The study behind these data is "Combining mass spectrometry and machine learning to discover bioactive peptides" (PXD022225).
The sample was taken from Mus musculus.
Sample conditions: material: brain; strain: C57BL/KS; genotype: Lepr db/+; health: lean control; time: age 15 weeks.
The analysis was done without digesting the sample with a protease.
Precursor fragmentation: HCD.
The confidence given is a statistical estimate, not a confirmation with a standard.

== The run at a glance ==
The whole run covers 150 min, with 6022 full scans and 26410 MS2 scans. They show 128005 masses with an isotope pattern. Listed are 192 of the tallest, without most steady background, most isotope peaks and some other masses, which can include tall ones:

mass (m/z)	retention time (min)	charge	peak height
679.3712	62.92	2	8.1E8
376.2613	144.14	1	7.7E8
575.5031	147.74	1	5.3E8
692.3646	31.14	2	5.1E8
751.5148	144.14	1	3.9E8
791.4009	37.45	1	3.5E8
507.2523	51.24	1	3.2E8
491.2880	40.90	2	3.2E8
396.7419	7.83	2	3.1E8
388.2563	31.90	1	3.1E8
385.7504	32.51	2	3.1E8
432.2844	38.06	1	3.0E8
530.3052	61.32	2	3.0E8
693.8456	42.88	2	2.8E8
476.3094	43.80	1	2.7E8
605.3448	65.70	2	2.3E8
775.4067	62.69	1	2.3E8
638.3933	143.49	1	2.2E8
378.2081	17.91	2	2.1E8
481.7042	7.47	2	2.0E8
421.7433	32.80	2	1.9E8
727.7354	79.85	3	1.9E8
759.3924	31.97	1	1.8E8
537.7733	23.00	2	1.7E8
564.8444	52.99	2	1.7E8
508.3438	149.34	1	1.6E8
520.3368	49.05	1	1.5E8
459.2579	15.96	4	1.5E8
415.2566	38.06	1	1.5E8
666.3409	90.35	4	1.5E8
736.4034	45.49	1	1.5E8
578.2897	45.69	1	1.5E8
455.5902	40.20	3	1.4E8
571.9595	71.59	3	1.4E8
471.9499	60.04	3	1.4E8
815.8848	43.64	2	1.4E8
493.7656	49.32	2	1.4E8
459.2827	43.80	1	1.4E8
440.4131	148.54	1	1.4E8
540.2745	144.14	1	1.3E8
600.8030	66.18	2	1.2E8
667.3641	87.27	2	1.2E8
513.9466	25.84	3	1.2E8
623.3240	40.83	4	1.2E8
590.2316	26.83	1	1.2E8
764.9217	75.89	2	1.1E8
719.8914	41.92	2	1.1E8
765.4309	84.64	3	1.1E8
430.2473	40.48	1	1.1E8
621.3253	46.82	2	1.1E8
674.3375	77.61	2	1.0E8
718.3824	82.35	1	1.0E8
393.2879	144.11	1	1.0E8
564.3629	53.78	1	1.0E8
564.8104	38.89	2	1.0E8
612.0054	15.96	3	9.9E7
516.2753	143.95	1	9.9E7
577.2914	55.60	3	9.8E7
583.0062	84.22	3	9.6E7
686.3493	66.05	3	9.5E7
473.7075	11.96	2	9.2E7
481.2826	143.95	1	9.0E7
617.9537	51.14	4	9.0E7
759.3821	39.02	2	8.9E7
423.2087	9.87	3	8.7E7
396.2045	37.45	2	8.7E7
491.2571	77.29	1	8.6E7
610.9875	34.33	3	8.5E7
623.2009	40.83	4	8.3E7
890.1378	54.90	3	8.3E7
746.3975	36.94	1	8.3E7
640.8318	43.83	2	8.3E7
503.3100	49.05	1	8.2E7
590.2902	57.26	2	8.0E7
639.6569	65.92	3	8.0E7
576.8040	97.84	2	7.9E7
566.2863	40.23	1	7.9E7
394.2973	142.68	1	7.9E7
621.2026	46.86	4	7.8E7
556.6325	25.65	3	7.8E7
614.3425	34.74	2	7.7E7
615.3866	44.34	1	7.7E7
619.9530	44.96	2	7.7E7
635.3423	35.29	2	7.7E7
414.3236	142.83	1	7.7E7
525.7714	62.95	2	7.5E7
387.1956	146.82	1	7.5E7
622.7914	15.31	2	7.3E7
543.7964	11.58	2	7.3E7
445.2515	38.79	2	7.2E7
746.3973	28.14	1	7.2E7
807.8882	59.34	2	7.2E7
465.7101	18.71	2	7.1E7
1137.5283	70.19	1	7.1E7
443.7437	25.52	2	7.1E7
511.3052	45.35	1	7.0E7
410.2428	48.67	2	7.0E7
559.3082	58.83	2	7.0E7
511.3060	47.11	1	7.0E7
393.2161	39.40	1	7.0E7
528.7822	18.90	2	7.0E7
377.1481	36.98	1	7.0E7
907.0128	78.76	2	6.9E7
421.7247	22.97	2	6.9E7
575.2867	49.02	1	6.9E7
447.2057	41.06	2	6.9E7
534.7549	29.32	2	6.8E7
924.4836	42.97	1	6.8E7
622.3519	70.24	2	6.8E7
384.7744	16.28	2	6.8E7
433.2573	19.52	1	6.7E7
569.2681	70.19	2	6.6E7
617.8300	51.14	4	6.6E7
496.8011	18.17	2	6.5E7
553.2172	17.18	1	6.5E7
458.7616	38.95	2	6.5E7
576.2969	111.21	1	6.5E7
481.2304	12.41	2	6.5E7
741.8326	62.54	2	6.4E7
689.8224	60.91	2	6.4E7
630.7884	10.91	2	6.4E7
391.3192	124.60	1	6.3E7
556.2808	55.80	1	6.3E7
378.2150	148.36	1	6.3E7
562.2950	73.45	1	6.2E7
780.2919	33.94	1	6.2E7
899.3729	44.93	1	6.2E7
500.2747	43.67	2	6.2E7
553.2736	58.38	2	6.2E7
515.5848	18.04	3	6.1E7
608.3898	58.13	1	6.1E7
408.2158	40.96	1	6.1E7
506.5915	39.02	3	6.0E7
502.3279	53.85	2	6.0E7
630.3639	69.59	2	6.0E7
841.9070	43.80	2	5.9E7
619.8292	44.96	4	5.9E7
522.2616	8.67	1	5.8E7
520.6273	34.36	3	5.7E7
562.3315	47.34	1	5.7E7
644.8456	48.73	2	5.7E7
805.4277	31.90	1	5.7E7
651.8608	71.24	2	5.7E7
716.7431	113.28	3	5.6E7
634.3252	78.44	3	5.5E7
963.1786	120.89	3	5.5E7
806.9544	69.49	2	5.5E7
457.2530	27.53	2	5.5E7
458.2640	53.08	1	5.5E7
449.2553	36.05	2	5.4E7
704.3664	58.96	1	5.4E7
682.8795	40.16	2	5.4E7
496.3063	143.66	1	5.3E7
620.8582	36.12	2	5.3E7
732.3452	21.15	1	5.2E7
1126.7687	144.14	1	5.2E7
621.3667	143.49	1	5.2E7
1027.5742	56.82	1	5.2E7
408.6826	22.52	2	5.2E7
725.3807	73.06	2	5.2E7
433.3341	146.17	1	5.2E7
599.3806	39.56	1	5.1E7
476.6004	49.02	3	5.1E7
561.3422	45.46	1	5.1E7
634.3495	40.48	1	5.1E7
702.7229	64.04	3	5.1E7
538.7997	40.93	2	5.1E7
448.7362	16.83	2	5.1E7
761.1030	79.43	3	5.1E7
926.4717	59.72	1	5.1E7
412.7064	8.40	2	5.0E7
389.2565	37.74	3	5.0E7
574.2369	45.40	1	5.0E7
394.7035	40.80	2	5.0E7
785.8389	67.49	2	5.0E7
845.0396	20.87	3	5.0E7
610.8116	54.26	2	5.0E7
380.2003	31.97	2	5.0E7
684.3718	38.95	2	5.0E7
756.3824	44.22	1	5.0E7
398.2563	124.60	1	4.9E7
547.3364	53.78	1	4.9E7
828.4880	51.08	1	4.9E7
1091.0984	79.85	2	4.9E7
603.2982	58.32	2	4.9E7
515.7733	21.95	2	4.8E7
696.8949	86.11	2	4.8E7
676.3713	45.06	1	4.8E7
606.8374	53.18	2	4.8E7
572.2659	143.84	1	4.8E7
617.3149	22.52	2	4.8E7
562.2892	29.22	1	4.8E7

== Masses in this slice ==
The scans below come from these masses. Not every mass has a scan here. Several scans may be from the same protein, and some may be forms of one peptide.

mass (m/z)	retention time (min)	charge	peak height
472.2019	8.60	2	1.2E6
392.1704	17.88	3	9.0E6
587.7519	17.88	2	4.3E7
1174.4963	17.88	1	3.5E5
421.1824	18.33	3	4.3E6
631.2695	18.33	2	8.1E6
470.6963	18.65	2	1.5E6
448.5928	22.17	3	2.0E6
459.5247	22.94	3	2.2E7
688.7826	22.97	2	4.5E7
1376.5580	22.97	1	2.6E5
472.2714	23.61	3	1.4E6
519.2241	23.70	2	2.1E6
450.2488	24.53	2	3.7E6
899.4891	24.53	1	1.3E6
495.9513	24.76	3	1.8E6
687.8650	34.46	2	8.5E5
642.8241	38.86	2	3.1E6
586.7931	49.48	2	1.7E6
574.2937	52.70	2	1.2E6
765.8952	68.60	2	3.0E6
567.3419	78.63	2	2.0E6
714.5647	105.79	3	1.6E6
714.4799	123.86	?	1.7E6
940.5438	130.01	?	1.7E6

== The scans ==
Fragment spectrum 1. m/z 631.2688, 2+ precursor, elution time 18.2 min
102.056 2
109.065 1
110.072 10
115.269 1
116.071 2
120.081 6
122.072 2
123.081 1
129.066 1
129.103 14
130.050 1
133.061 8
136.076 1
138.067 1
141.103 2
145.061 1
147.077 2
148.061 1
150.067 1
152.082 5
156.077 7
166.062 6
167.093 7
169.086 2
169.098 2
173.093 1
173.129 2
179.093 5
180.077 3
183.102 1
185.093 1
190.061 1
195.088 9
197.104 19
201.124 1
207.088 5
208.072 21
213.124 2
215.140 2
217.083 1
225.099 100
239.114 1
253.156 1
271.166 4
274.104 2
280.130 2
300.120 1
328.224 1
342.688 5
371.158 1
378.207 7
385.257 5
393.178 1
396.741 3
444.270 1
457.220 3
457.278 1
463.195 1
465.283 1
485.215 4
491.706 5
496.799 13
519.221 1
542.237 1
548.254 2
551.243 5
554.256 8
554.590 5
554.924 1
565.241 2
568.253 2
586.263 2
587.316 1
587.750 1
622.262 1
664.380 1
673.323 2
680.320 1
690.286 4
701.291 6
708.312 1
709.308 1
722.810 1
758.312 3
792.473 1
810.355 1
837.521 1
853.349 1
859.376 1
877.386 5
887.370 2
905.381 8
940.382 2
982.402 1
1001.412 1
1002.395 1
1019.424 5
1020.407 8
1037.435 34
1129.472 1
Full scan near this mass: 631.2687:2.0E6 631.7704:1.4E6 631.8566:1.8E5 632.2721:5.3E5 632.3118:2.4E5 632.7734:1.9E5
Explained peaks:
133.061 y1
280.130 y2
690.286 y6
853.349 y7
940.382 y8
1037.435 y9
519.221 y9++
587.750 y10++
225.099 b2
709.308 b6
810.355 b7
463.195 b8++
982.402 b9
491.706 b9++
1129.472 b10
565.241 b10++
1019.424 y9-H2O
1020.407 y9-NH3
207.088 b2-H2O
197.104 a2
622.262 precursor-H2O++
185.093 PS internal
217.083 TD internal
239.114 HT internal
274.104 TDG internal
485.215 HPSY internal
586.263 PSYHT internal
701.291 PSYHTD internal
110.072 imm H
120.081 imm F
136.076 imm Y
Top hit: SHPSYHTDGFN, 99%

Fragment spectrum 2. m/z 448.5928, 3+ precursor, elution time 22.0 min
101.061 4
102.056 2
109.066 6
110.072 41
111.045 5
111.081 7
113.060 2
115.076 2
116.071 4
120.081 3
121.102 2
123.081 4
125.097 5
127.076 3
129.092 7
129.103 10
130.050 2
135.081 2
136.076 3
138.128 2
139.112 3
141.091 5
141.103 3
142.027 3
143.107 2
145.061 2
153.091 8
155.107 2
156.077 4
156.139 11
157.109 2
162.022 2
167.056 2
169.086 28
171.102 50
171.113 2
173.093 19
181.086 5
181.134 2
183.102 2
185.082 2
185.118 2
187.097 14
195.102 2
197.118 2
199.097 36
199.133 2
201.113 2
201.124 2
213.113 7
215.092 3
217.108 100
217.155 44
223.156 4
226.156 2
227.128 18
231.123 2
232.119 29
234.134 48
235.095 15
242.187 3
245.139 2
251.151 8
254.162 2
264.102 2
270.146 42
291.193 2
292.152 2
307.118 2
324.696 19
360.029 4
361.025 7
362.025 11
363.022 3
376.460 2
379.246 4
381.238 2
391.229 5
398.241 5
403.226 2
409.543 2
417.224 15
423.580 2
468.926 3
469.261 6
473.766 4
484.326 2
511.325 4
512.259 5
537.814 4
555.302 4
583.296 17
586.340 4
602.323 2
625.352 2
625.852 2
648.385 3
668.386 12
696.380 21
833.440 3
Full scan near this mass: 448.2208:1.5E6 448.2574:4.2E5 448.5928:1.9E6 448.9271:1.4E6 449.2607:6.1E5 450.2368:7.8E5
Explained peaks:
173.093 y2
270.146 y3
398.241 y4
511.325 y5
648.385 y6
324.696 y6++
381.238 y7++
254.162 b2
512.259 b5
583.296 b6
292.152 b6++
696.380 b7
833.440 b8
417.224 b8++
473.766 b9++
537.814 b10++
586.340 b11++
555.302 a6
668.386 a7
379.246 HLK internal
110.072 imm H
Top hit: RPNSGAIHLKPPG, 99%

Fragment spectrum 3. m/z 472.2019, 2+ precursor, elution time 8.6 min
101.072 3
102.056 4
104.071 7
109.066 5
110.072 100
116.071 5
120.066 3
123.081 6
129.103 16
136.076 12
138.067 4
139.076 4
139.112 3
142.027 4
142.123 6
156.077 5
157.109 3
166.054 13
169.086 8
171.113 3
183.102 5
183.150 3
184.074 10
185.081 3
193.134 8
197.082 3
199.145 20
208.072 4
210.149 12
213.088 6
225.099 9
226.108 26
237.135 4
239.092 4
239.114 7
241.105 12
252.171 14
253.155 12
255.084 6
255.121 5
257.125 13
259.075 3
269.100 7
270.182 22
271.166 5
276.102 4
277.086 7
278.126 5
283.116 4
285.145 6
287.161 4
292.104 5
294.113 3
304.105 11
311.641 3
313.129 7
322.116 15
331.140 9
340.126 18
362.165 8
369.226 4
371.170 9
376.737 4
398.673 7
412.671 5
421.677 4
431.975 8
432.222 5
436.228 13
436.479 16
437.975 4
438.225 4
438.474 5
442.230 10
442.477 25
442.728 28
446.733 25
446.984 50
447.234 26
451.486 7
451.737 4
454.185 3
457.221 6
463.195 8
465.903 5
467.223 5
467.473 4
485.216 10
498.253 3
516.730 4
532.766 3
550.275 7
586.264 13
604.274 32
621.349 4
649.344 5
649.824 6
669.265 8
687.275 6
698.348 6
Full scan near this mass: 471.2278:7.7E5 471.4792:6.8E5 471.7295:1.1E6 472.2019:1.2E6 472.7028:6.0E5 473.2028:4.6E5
Explained peaks:
120.066 y1
257.125 y2
604.274 y5
371.170 y6++
340.126 b3
687.275 b6
412.671 b7++
102.056 y1-H2O
239.114 y2-H2O
586.264 y5-H2O
362.165 y6-H2O++
322.116 b3-H2O
669.265 b6-H2O
463.195 precursor-H2O++
485.216 HPSY internal
110.072 imm H
136.076 imm Y
Top hit: DSHPSYHT, 60%

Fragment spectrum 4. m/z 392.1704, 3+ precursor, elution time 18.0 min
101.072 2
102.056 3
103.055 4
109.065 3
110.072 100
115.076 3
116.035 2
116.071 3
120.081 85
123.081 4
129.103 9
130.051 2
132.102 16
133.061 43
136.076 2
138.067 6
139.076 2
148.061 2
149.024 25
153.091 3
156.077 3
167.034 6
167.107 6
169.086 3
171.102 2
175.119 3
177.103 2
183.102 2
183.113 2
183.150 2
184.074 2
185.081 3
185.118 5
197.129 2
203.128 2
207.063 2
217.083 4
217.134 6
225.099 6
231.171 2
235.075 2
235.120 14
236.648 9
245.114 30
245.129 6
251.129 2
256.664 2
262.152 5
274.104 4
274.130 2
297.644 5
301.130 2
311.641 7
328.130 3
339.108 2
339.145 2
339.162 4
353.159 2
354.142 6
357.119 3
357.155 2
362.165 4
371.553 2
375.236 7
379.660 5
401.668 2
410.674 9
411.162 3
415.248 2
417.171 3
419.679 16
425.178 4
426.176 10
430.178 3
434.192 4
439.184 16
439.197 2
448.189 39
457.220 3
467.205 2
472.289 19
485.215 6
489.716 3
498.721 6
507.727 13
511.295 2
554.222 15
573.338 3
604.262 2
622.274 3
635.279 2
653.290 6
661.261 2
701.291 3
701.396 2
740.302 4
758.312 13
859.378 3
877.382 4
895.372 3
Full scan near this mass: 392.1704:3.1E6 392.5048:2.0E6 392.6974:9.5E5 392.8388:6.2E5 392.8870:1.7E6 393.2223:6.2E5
Against scan 1, this peptide measures about 87.03 Da lighter. Shared peaks include that scan's y1. Moved by the same mass, divided by the ion's charge: that scan's b6 to 622.274 (b5 here), b8++ to 419.679 (b7++ here), b9 to 895.372 (b8 here), b9++ to 448.189 (b8++ here).
Explained peaks:
133.061 y1
235.120 b2
485.215 b4
622.274 b5
311.641 b5++
362.165 b6++
419.679 b7++
895.372 b8
448.189 b8++
116.035 y1-NH3
467.205 b4-H2O
604.262 b5-H2O
353.159 b6-H2O++
410.674 b7-H2O++
439.184 b8-H2O++
457.220 a4
217.083 TD internal
274.104 TDG internal
301.130 YH internal
354.142 HTD internal
411.162 HTDG internal
701.291 PSYHTD internal
110.072 imm H
120.081 imm F
136.076 imm Y
Top hit: HPSYHTDGFN, 99%

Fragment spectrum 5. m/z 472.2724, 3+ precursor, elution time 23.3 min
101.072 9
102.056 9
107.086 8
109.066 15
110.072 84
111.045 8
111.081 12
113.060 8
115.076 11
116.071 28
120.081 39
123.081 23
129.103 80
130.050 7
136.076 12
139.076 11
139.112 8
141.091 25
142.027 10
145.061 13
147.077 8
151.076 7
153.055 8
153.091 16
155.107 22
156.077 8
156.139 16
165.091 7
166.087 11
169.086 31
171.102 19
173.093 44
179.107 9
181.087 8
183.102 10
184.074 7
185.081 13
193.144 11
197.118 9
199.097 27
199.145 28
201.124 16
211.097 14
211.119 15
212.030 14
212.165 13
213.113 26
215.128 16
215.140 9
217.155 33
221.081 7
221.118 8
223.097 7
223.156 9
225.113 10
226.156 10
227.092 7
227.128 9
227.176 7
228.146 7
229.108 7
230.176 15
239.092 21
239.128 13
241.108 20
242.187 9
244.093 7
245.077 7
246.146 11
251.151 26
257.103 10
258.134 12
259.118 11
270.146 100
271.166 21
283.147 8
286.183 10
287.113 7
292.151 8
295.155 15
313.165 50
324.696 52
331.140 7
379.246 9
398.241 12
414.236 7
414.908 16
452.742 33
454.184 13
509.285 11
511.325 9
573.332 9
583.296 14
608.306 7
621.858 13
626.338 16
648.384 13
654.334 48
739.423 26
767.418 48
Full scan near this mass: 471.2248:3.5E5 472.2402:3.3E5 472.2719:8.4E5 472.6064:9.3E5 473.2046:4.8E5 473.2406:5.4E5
Against scan 2, this peptide measures about 71.04 Da heavier. Shared peaks include scan 2's y2, y3, y4, y5, y6 and y6++. Shifted by that mass, divided by the ion's charge: that scan's b5 to 583.296 (b6 here), b6 to 654.334 (b7 here), b7 to 767.418 (b8 here), b8++ to 452.742 (b9++ here), b9++ to 509.285 (b10++ here).
Explained peaks:
173.093 y2
270.146 y3
398.241 y4
511.325 y5
648.384 y6
324.696 y6++
228.146 b2
583.296 b6
292.151 b6++
654.334 b7
767.418 b8
452.742 b9++
509.285 b10++
573.332 b11++
621.858 b12++
211.119 b2-NH3
283.147 b6-H2O++
626.338 a7
739.423 a8
379.246 HLK internal
110.072 imm H
Top hit: ARPNSGAIHLKPPG, 99%

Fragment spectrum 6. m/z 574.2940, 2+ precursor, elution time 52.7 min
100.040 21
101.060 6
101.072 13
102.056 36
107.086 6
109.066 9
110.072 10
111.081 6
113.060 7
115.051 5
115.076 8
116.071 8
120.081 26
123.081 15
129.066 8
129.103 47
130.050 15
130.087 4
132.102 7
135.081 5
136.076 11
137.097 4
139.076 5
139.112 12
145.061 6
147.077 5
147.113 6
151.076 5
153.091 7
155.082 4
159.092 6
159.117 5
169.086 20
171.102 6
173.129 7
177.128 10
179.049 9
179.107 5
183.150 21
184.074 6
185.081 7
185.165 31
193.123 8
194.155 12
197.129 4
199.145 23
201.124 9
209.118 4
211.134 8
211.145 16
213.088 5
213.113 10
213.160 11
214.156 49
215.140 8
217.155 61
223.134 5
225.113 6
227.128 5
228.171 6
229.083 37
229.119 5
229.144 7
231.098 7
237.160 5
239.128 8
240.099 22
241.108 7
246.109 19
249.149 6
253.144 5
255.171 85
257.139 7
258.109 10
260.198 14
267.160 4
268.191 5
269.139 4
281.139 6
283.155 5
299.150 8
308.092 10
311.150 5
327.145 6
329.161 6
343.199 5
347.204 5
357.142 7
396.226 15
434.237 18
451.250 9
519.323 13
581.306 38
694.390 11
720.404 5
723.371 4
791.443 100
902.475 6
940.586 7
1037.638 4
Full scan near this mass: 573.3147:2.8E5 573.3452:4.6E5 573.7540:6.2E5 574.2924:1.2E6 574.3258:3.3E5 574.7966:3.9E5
Explained peaks:
347.204 y3
434.237 y4
581.306 y5
694.390 y6
791.443 y7
396.226 y7++
100.040 b1
229.083 b2
357.142 b3
902.475 y8-NH3
451.250 y8-H2O++
101.072 imm Q
102.056 imm E
120.081 imm F
Top hit: [Acetyl]-GEQPIFSTRA, 99%

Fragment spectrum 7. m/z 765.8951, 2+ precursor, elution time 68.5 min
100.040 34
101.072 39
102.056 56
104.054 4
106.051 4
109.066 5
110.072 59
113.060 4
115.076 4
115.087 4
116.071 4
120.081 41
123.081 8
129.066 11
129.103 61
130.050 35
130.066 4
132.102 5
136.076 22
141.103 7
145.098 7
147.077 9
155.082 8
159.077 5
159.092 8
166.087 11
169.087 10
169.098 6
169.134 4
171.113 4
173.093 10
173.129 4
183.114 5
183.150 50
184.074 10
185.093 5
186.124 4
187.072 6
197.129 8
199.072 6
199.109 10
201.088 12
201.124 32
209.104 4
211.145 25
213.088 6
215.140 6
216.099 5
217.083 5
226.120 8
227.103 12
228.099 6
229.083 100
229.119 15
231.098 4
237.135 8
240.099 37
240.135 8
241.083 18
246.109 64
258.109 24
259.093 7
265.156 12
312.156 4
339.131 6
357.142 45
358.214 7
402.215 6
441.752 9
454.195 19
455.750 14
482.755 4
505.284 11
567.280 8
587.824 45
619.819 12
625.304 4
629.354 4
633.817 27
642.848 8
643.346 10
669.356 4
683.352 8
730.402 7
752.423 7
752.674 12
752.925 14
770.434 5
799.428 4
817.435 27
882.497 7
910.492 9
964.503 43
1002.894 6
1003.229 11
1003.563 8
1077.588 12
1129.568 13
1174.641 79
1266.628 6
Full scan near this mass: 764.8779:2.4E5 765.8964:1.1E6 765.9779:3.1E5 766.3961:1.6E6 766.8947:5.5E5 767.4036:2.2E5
Relative to scan 6, the neutral mass is about 383.20 Da heavier. Shared peaks include scan 6's b1, b2 and b3. Moved by the same mass: that scan's y3 to 730.402 (y6 here), y4 to 817.435 (y7 here), y5 to 964.503 (y8 here), y6 to 1077.588 (y9 here), y7 to 1174.641 (y10 here).
Explained peaks:
166.087 y1
265.156 y2
402.215 y3
629.354 y5
730.402 y6
817.435 y7
964.503 y8
482.755 y8++
1077.588 y9
1174.641 y10
587.824 y10++
100.040 b1
229.083 b2
357.142 b3
454.195 b4
567.280 b5
1129.568 b10
1266.628 b11
633.817 b11++
683.352 b12++
799.428 y7-H2O
642.848 y11-H2O++
643.346 y11-NH3++
339.131 b3-H2O
625.304 b11-NH3++
201.088 a2
183.150 PI-CO internal
209.104 AH internal
211.145 PI internal
226.120 QP internal
237.135 HV internal
240.099 EQ-H2O internal
258.109 EQ internal
358.214 PIF internal
101.072 imm Q
102.056 imm E
110.072 imm H
120.081 imm F
Top hit: [Acetyl]-GEQPIFSTRAHVF, 99%

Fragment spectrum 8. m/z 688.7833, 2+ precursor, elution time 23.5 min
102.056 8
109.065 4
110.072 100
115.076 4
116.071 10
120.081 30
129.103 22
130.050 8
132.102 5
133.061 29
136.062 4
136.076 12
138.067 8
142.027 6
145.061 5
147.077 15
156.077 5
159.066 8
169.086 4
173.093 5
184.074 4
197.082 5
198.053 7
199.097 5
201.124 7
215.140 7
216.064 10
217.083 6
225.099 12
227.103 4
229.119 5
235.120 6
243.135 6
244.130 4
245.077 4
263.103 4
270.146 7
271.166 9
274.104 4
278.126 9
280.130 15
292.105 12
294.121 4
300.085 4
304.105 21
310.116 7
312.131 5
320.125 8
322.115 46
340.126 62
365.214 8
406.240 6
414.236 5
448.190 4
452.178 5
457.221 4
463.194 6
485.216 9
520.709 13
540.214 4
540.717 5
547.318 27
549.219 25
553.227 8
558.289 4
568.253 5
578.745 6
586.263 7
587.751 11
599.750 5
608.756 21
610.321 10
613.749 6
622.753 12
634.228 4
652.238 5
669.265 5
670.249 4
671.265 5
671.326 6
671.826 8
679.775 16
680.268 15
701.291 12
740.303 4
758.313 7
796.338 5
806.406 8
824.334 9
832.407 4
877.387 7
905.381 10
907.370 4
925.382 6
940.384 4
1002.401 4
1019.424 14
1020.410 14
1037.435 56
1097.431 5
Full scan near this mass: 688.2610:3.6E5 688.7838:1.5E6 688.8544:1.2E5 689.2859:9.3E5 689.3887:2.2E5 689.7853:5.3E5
Against scan 1, the neutral mass is about 115.03 Da heavier. Shared peaks include scan 1's y1, y2, y8, y9 and y10++. Shifted by that mass, divided by the ion's charge: that scan's b2 to 340.126 (b3 here), b6 to 824.334 (b7 here), b7 to 925.382 (b8 here), b8++ to 520.709 (b9++ here), b9 to 1097.431 (b10 here).
Explained peaks:
133.061 y1
280.130 y2
452.178 y4
553.227 y5
940.384 y8
1037.435 y9
587.751 y10++
340.126 b3
824.334 b7
925.382 b8
463.194 b8++
520.709 b9++
1097.431 b10
549.219 b10++
622.753 b11++
263.103 y2-NH3
320.125 y3-NH3
1019.424 y9-H2O
1020.410 y9-NH3
578.745 y10-H2O++
322.115 b3-H2O
669.265 b6-H2O
907.370 b8-H2O
540.214 b10-H2O++
613.749 b11-H2O++
312.131 a3
796.338 a7
679.775 precursor-H2O++
680.268 precursor-NH3++
217.083 TD internal
225.099 SH internal
235.120 HP internal
274.104 TDG internal
485.216 HPSY internal
586.263 PSYHT internal
701.291 PSYHTD internal
110.072 imm H
120.081 imm F
136.076 imm Y
540.717 b10-H2O++ 13C
Top hit: DSHPSYHTDGFN, 99%

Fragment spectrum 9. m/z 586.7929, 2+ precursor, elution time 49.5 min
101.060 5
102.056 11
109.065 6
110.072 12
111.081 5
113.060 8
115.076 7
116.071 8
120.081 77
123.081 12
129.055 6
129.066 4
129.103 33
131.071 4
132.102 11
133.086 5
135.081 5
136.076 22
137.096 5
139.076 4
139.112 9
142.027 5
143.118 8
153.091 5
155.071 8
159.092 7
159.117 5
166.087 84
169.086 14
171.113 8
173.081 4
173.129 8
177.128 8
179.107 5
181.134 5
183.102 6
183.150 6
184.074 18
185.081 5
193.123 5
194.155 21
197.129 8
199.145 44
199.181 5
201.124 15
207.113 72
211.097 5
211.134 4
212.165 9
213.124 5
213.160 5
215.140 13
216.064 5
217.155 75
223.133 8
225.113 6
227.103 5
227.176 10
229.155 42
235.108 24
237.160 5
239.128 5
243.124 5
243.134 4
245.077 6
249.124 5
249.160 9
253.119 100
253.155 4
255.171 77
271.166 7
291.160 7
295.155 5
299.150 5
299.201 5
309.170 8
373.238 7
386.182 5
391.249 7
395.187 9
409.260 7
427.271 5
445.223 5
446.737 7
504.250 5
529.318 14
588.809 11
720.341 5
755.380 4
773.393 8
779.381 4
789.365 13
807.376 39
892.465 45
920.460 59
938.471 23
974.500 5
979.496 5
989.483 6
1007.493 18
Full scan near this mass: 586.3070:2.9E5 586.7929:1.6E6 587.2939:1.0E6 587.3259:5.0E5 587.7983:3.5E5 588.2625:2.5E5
Explained peaks:
166.087 y1
253.119 y2
938.471 y9
235.108 b2
720.341 b7
807.376 b8
920.460 b9
1007.493 b10
504.250 b10++
789.365 b8-H2O
395.187 b8-H2O++
989.483 b10-H2O
207.113 a2
779.381 a8
892.465 a9
979.496 a10
120.081 imm F
Top hit: SFGARNSSISF, 99%

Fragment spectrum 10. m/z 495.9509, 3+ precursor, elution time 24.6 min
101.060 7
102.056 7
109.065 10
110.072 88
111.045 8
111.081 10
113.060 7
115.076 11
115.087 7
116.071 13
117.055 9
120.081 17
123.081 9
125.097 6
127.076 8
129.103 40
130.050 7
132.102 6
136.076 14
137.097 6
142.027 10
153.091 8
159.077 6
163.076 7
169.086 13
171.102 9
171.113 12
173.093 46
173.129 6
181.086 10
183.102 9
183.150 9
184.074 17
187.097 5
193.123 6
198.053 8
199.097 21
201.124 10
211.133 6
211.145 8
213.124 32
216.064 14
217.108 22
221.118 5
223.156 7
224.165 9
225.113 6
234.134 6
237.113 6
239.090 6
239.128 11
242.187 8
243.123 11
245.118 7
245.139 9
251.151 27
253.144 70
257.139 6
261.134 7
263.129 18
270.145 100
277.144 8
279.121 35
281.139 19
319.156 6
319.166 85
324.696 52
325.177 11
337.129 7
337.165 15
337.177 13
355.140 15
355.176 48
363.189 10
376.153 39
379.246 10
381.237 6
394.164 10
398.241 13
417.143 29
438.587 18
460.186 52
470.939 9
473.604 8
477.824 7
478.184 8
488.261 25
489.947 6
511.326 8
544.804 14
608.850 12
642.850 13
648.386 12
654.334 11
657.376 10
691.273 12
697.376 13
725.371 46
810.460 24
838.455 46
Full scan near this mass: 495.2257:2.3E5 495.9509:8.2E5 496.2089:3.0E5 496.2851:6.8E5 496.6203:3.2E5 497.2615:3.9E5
Against scan 5, this peptide measures about 71.04 Da heavier. The peaks in common include scan 5's y2, y3, y4, y5, y6 and y6++. Moved by the same mass, divided by the ion's charge: that scan's b6 to 654.334 (b7 here), b7 to 725.371 (b8 here), b8 to 838.455 (b9 here), b9++ to 488.261 (b10++ here), b10++ to 544.804 (b11++ here).
Explained peaks:
173.093 y2
270.145 y3
398.241 y4
511.326 y5
648.386 y6
324.696 y6++
381.237 y7++
654.334 b7
725.371 b8
363.189 b8++
838.455 b9
488.261 b10++
544.804 b11++
608.850 b12++
657.376 b13++
319.156 b7-NH3++
115.087 a2
697.376 a8
810.460 a9
489.947 precursor-H2O+++
379.246 HLK internal
110.072 imm H
Top hit: AARPNSGAIHLKPPG, 99%

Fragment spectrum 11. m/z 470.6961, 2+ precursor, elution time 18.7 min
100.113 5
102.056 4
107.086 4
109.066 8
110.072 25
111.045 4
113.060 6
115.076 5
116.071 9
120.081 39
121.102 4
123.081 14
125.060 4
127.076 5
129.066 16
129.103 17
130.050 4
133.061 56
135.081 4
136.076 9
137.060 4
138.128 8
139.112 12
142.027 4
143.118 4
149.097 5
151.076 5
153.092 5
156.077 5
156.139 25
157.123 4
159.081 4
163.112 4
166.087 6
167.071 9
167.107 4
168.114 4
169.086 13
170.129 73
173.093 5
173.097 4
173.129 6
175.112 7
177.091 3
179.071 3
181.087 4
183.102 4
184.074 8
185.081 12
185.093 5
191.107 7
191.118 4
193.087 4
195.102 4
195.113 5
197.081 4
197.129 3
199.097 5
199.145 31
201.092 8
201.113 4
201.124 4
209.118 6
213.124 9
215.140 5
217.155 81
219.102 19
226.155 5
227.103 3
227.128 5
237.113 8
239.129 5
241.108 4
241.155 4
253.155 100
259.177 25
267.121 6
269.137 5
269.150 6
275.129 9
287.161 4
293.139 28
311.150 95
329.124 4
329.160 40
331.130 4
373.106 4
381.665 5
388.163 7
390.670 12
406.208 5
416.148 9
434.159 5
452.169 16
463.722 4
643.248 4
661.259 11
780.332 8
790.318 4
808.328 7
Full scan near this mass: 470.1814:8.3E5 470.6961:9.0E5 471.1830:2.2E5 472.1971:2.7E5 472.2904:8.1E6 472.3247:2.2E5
Explained peaks: none
Top hit: none found

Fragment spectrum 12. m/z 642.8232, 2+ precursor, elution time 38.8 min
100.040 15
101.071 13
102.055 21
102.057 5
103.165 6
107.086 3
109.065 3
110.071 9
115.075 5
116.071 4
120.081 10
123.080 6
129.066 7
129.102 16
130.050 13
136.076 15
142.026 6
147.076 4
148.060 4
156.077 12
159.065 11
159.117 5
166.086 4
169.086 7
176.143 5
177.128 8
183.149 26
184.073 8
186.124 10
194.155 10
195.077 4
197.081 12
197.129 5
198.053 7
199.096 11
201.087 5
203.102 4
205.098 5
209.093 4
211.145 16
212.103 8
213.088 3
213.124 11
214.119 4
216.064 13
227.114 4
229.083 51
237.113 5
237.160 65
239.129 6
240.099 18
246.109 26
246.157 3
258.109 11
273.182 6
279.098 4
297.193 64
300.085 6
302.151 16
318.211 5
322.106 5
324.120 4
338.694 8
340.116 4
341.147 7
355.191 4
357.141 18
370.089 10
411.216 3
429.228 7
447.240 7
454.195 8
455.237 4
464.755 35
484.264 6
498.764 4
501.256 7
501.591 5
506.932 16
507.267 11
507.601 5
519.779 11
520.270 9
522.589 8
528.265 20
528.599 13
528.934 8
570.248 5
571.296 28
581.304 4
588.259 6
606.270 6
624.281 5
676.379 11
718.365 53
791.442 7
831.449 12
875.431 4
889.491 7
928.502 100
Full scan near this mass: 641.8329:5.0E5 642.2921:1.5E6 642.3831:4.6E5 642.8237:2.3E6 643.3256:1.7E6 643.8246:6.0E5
Compared with scan 6, the neutral mass is about 137.06 Da heavier. Recurring here: that scan's b1, b2 and b3. Shifted by that mass: scan 6's y3 to 484.264 (y4 here), y4 to 571.296 (y5 here), y5 to 718.365 (y6 here), y6 to 831.449 (y7 here), y7 to 928.502 (y8 here).
Explained peaks:
156.077 y1
227.114 y2
484.264 y4
571.296 y5
718.365 y6
831.449 y7
928.502 y8
464.755 y8++
100.040 b1
229.083 b2
357.141 b3
454.195 b4
519.779 y9-H2O++
520.270 y9-NH3++
340.116 b3-NH3
201.087 a2
101.071 imm Q
102.055 imm E
110.071 imm H
120.081 imm F
Top hit: [Acetyl]-GEQPIFSTRAH, 99%

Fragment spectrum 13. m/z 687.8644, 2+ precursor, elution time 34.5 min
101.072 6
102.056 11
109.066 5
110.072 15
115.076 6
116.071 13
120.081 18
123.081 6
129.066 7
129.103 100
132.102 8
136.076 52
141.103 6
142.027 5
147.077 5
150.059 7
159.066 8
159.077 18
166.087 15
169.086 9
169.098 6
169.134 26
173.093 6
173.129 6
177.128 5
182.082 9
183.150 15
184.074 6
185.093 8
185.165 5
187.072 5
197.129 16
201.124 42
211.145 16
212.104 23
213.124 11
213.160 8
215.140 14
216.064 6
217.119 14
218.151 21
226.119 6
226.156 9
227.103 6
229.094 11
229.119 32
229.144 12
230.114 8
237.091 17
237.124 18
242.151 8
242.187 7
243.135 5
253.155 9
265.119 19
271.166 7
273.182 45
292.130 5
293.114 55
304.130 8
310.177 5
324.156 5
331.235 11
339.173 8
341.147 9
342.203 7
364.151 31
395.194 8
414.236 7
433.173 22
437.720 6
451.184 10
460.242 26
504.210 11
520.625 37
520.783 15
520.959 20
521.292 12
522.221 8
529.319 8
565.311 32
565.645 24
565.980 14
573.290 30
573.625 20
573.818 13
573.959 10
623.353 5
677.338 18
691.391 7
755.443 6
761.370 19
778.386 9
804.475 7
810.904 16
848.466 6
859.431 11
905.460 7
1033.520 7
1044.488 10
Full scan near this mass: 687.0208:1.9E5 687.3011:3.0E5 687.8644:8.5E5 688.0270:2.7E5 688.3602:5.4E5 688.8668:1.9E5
Explained peaks:
218.151 y2
331.235 y3
905.460 y8
1033.520 y9
229.119 b2
342.203 b3
1044.488 b9
201.124 a2
101.072 imm Q
102.056 imm E
Top hit: DIIQSKEDDIKA, 55%

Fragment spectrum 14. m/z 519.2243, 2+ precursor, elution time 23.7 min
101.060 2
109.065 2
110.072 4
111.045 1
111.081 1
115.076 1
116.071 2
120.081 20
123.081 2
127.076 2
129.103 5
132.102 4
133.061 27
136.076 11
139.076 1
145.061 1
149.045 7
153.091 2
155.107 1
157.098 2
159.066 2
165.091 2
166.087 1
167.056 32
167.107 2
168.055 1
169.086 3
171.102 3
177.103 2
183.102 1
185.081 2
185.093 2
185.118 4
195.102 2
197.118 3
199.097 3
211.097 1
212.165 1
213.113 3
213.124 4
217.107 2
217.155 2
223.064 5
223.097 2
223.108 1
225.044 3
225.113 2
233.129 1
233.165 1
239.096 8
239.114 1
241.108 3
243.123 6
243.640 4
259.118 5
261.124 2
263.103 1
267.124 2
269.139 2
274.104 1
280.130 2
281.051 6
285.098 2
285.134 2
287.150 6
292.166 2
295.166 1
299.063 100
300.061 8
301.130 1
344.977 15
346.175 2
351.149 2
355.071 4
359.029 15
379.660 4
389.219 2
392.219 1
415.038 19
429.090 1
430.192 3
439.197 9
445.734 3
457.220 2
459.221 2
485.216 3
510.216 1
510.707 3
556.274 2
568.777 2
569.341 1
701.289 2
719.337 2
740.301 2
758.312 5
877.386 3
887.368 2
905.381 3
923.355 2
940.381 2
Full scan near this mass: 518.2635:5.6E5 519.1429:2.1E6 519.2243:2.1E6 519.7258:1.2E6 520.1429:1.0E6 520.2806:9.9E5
Relative to scan 4, this peptide measures about 137.06 Da lighter. The peaks in common include scan 4's y1. Shifted by that mass, divided by the ion's charge: that scan's b5 to 485.216 (b4 here), b7++ to 351.149 (b6++ here), b8 to 758.312 (b7 here), b8++ to 379.660 (b7++ here).
Explained peaks:
133.061 y1
280.130 y2
940.381 y8
185.093 b2
485.216 b4
701.289 b6
351.149 b6++
758.312 b7
379.660 b7++
905.381 b8
263.103 y2-NH3
923.355 y8-NH3
740.301 b7-H2O
887.368 b8-H2O
157.098 a2
457.220 a4
877.386 a8
510.216 precursor-H2O++
510.707 precursor-NH3++
274.104 TDG internal
110.072 imm H
120.081 imm F
136.076 imm Y
Top hit: PSYHTDGFN, 99%

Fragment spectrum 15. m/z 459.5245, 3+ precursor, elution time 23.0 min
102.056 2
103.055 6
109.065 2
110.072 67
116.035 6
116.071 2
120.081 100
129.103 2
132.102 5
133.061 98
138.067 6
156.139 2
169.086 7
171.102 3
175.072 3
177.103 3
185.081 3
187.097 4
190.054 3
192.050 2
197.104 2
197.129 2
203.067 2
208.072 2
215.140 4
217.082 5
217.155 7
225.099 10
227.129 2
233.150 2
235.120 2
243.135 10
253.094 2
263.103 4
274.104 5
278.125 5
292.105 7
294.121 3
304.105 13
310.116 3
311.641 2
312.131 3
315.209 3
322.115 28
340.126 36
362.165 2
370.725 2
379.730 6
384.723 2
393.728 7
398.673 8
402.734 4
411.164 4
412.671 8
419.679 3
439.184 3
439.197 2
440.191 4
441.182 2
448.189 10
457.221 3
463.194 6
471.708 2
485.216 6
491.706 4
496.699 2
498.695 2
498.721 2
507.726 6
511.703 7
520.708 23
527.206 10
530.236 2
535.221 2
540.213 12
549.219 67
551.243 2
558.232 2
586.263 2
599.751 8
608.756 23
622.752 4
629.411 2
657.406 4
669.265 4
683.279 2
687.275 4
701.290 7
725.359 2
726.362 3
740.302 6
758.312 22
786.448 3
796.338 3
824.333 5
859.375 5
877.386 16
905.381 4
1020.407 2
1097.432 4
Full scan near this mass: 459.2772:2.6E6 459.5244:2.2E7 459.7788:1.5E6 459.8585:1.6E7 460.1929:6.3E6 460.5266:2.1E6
Same neutral mass as scan 8, at another charge and at about the same time. The peaks in common include that scan's b3, b7, b8++, b9++, b10, b10++, b11++ and y1.
Explained peaks:
133.061 y1
203.067 b2
340.126 b3
687.275 b6
824.333 b7
412.671 b7++
463.194 b8++
520.708 b9++
1097.432 b10
549.219 b10++
622.752 b11++
116.035 y1-NH3
263.103 y2-NH3
535.221 y5-H2O
1020.407 y9-NH3
322.115 b3-H2O
669.265 b6-H2O
511.703 b9-H2O++
540.213 b10-H2O++
175.072 a2
312.131 a3
796.338 a7
197.104 SH-CO internal
217.082 TD internal
225.099 SH internal
235.120 HP internal
274.104 TDG internal
411.164 HTDG internal
485.216 HPSY internal
586.263 PSYHT internal
701.290 PSYHTD internal
110.072 imm H
120.081 imm F
Top hit: DSHPSYHTDGFN, 99%

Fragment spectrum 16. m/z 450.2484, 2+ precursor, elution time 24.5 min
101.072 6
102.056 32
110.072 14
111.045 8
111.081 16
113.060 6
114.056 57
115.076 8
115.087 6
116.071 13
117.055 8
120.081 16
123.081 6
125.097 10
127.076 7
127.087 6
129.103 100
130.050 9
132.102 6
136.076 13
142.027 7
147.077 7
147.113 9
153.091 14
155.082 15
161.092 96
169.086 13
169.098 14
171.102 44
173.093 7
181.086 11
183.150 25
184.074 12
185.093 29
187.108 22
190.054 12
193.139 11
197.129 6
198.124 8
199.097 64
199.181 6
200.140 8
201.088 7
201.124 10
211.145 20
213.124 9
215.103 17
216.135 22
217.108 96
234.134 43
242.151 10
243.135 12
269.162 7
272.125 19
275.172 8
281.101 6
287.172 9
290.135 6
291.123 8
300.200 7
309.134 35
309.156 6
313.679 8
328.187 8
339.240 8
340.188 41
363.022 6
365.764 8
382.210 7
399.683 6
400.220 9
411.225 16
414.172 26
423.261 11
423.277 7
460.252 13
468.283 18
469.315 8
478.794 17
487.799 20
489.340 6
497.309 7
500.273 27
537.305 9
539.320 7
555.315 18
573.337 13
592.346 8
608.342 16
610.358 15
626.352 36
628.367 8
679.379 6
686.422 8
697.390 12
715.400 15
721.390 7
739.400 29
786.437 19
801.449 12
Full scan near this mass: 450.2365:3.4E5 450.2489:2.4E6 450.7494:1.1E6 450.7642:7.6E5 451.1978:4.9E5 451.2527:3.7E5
Explained peaks:
161.092 y2
290.135 y3
500.273 y5
628.367 y6
715.400 y7
786.437 y8
114.056 b1
185.093 b2
272.125 b3
400.220 b4
610.358 b6
739.400 b7
697.390 y7-H2O
382.210 b4-H2O
592.346 b6-H2O
721.390 b7-H2O
269.162 ASK-H2O internal
287.172 ASK internal
339.240 KPI internal
340.188 PIE internal
411.225 PIEA internal
468.283 KPIE internal
102.056 imm E
Top hit: [Acetyl]-AASKPIEAA, 99%

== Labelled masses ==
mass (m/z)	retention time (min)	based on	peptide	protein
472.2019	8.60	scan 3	DSHPSYHT (uncertain)	Dnajc5, if the peptide is right
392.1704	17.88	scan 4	HPSYHTDGFN	Dnajc5
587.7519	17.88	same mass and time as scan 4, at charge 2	HPSYHTDGFN	Dnajc5
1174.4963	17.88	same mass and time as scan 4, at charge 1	HPSYHTDGFN	Dnajc5
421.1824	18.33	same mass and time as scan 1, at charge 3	SHPSYHTDGFN	Dnajc5
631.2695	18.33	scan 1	SHPSYHTDGFN	Dnajc5
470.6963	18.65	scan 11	unlabelled	-
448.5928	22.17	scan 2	RPNSGAIHLKPPG	Phf24
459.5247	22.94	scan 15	DSHPSYHTDGFN	Dnajc5
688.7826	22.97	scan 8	DSHPSYHTDGFN	Dnajc5
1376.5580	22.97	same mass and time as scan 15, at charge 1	DSHPSYHTDGFN	Dnajc5
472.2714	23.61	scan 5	ARPNSGAIHLKPPG	Phf24
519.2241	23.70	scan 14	PSYHTDGFN	Dnajc5
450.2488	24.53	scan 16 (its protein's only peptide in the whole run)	[Acetyl]-AASKPIEAA	Tomm70 (rests on one peptide)
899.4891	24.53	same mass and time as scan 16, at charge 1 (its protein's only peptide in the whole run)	[Acetyl]-AASKPIEAA	Tomm70 (rests on one peptide)
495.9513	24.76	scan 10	AARPNSGAIHLKPPG	Phf24
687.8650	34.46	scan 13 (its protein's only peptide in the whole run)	DIIQSKEDDIKA (uncertain)	Ncam2, if the peptide is right (rests on one peptide)
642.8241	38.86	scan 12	[Acetyl]-GEQPIFSTRAH	Homer1
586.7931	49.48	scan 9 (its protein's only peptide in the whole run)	SFGARNSSISF	Srcin1 (rests on one peptide)
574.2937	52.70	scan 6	[Acetyl]-GEQPIFSTRA	Homer1
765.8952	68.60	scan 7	[Acetyl]-GEQPIFSTRAHVF	Homer1
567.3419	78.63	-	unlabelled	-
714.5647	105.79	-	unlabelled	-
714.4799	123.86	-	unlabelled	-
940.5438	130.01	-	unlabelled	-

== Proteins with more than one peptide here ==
- Scans 1, 4, 8, 14 and 15: 4 peptides of DnaJ homolog subfamily C member 5 (Dnajc5, P60904). These scans cover residues 187-198 of its 198 residues. Scan 3 may belong here too.
- Scans 2, 5 and 10: 3 peptides of PHD finger protein 24 (Phf24, Q80TL4). These scans cover residues 386-400 of its 400 residues.
- Scans 6, 7 and 12: 3 peptides of Homer protein homolog 1 (Homer1, Q9Z2Y3). These scans cover residues 2-14 of its 366 residues.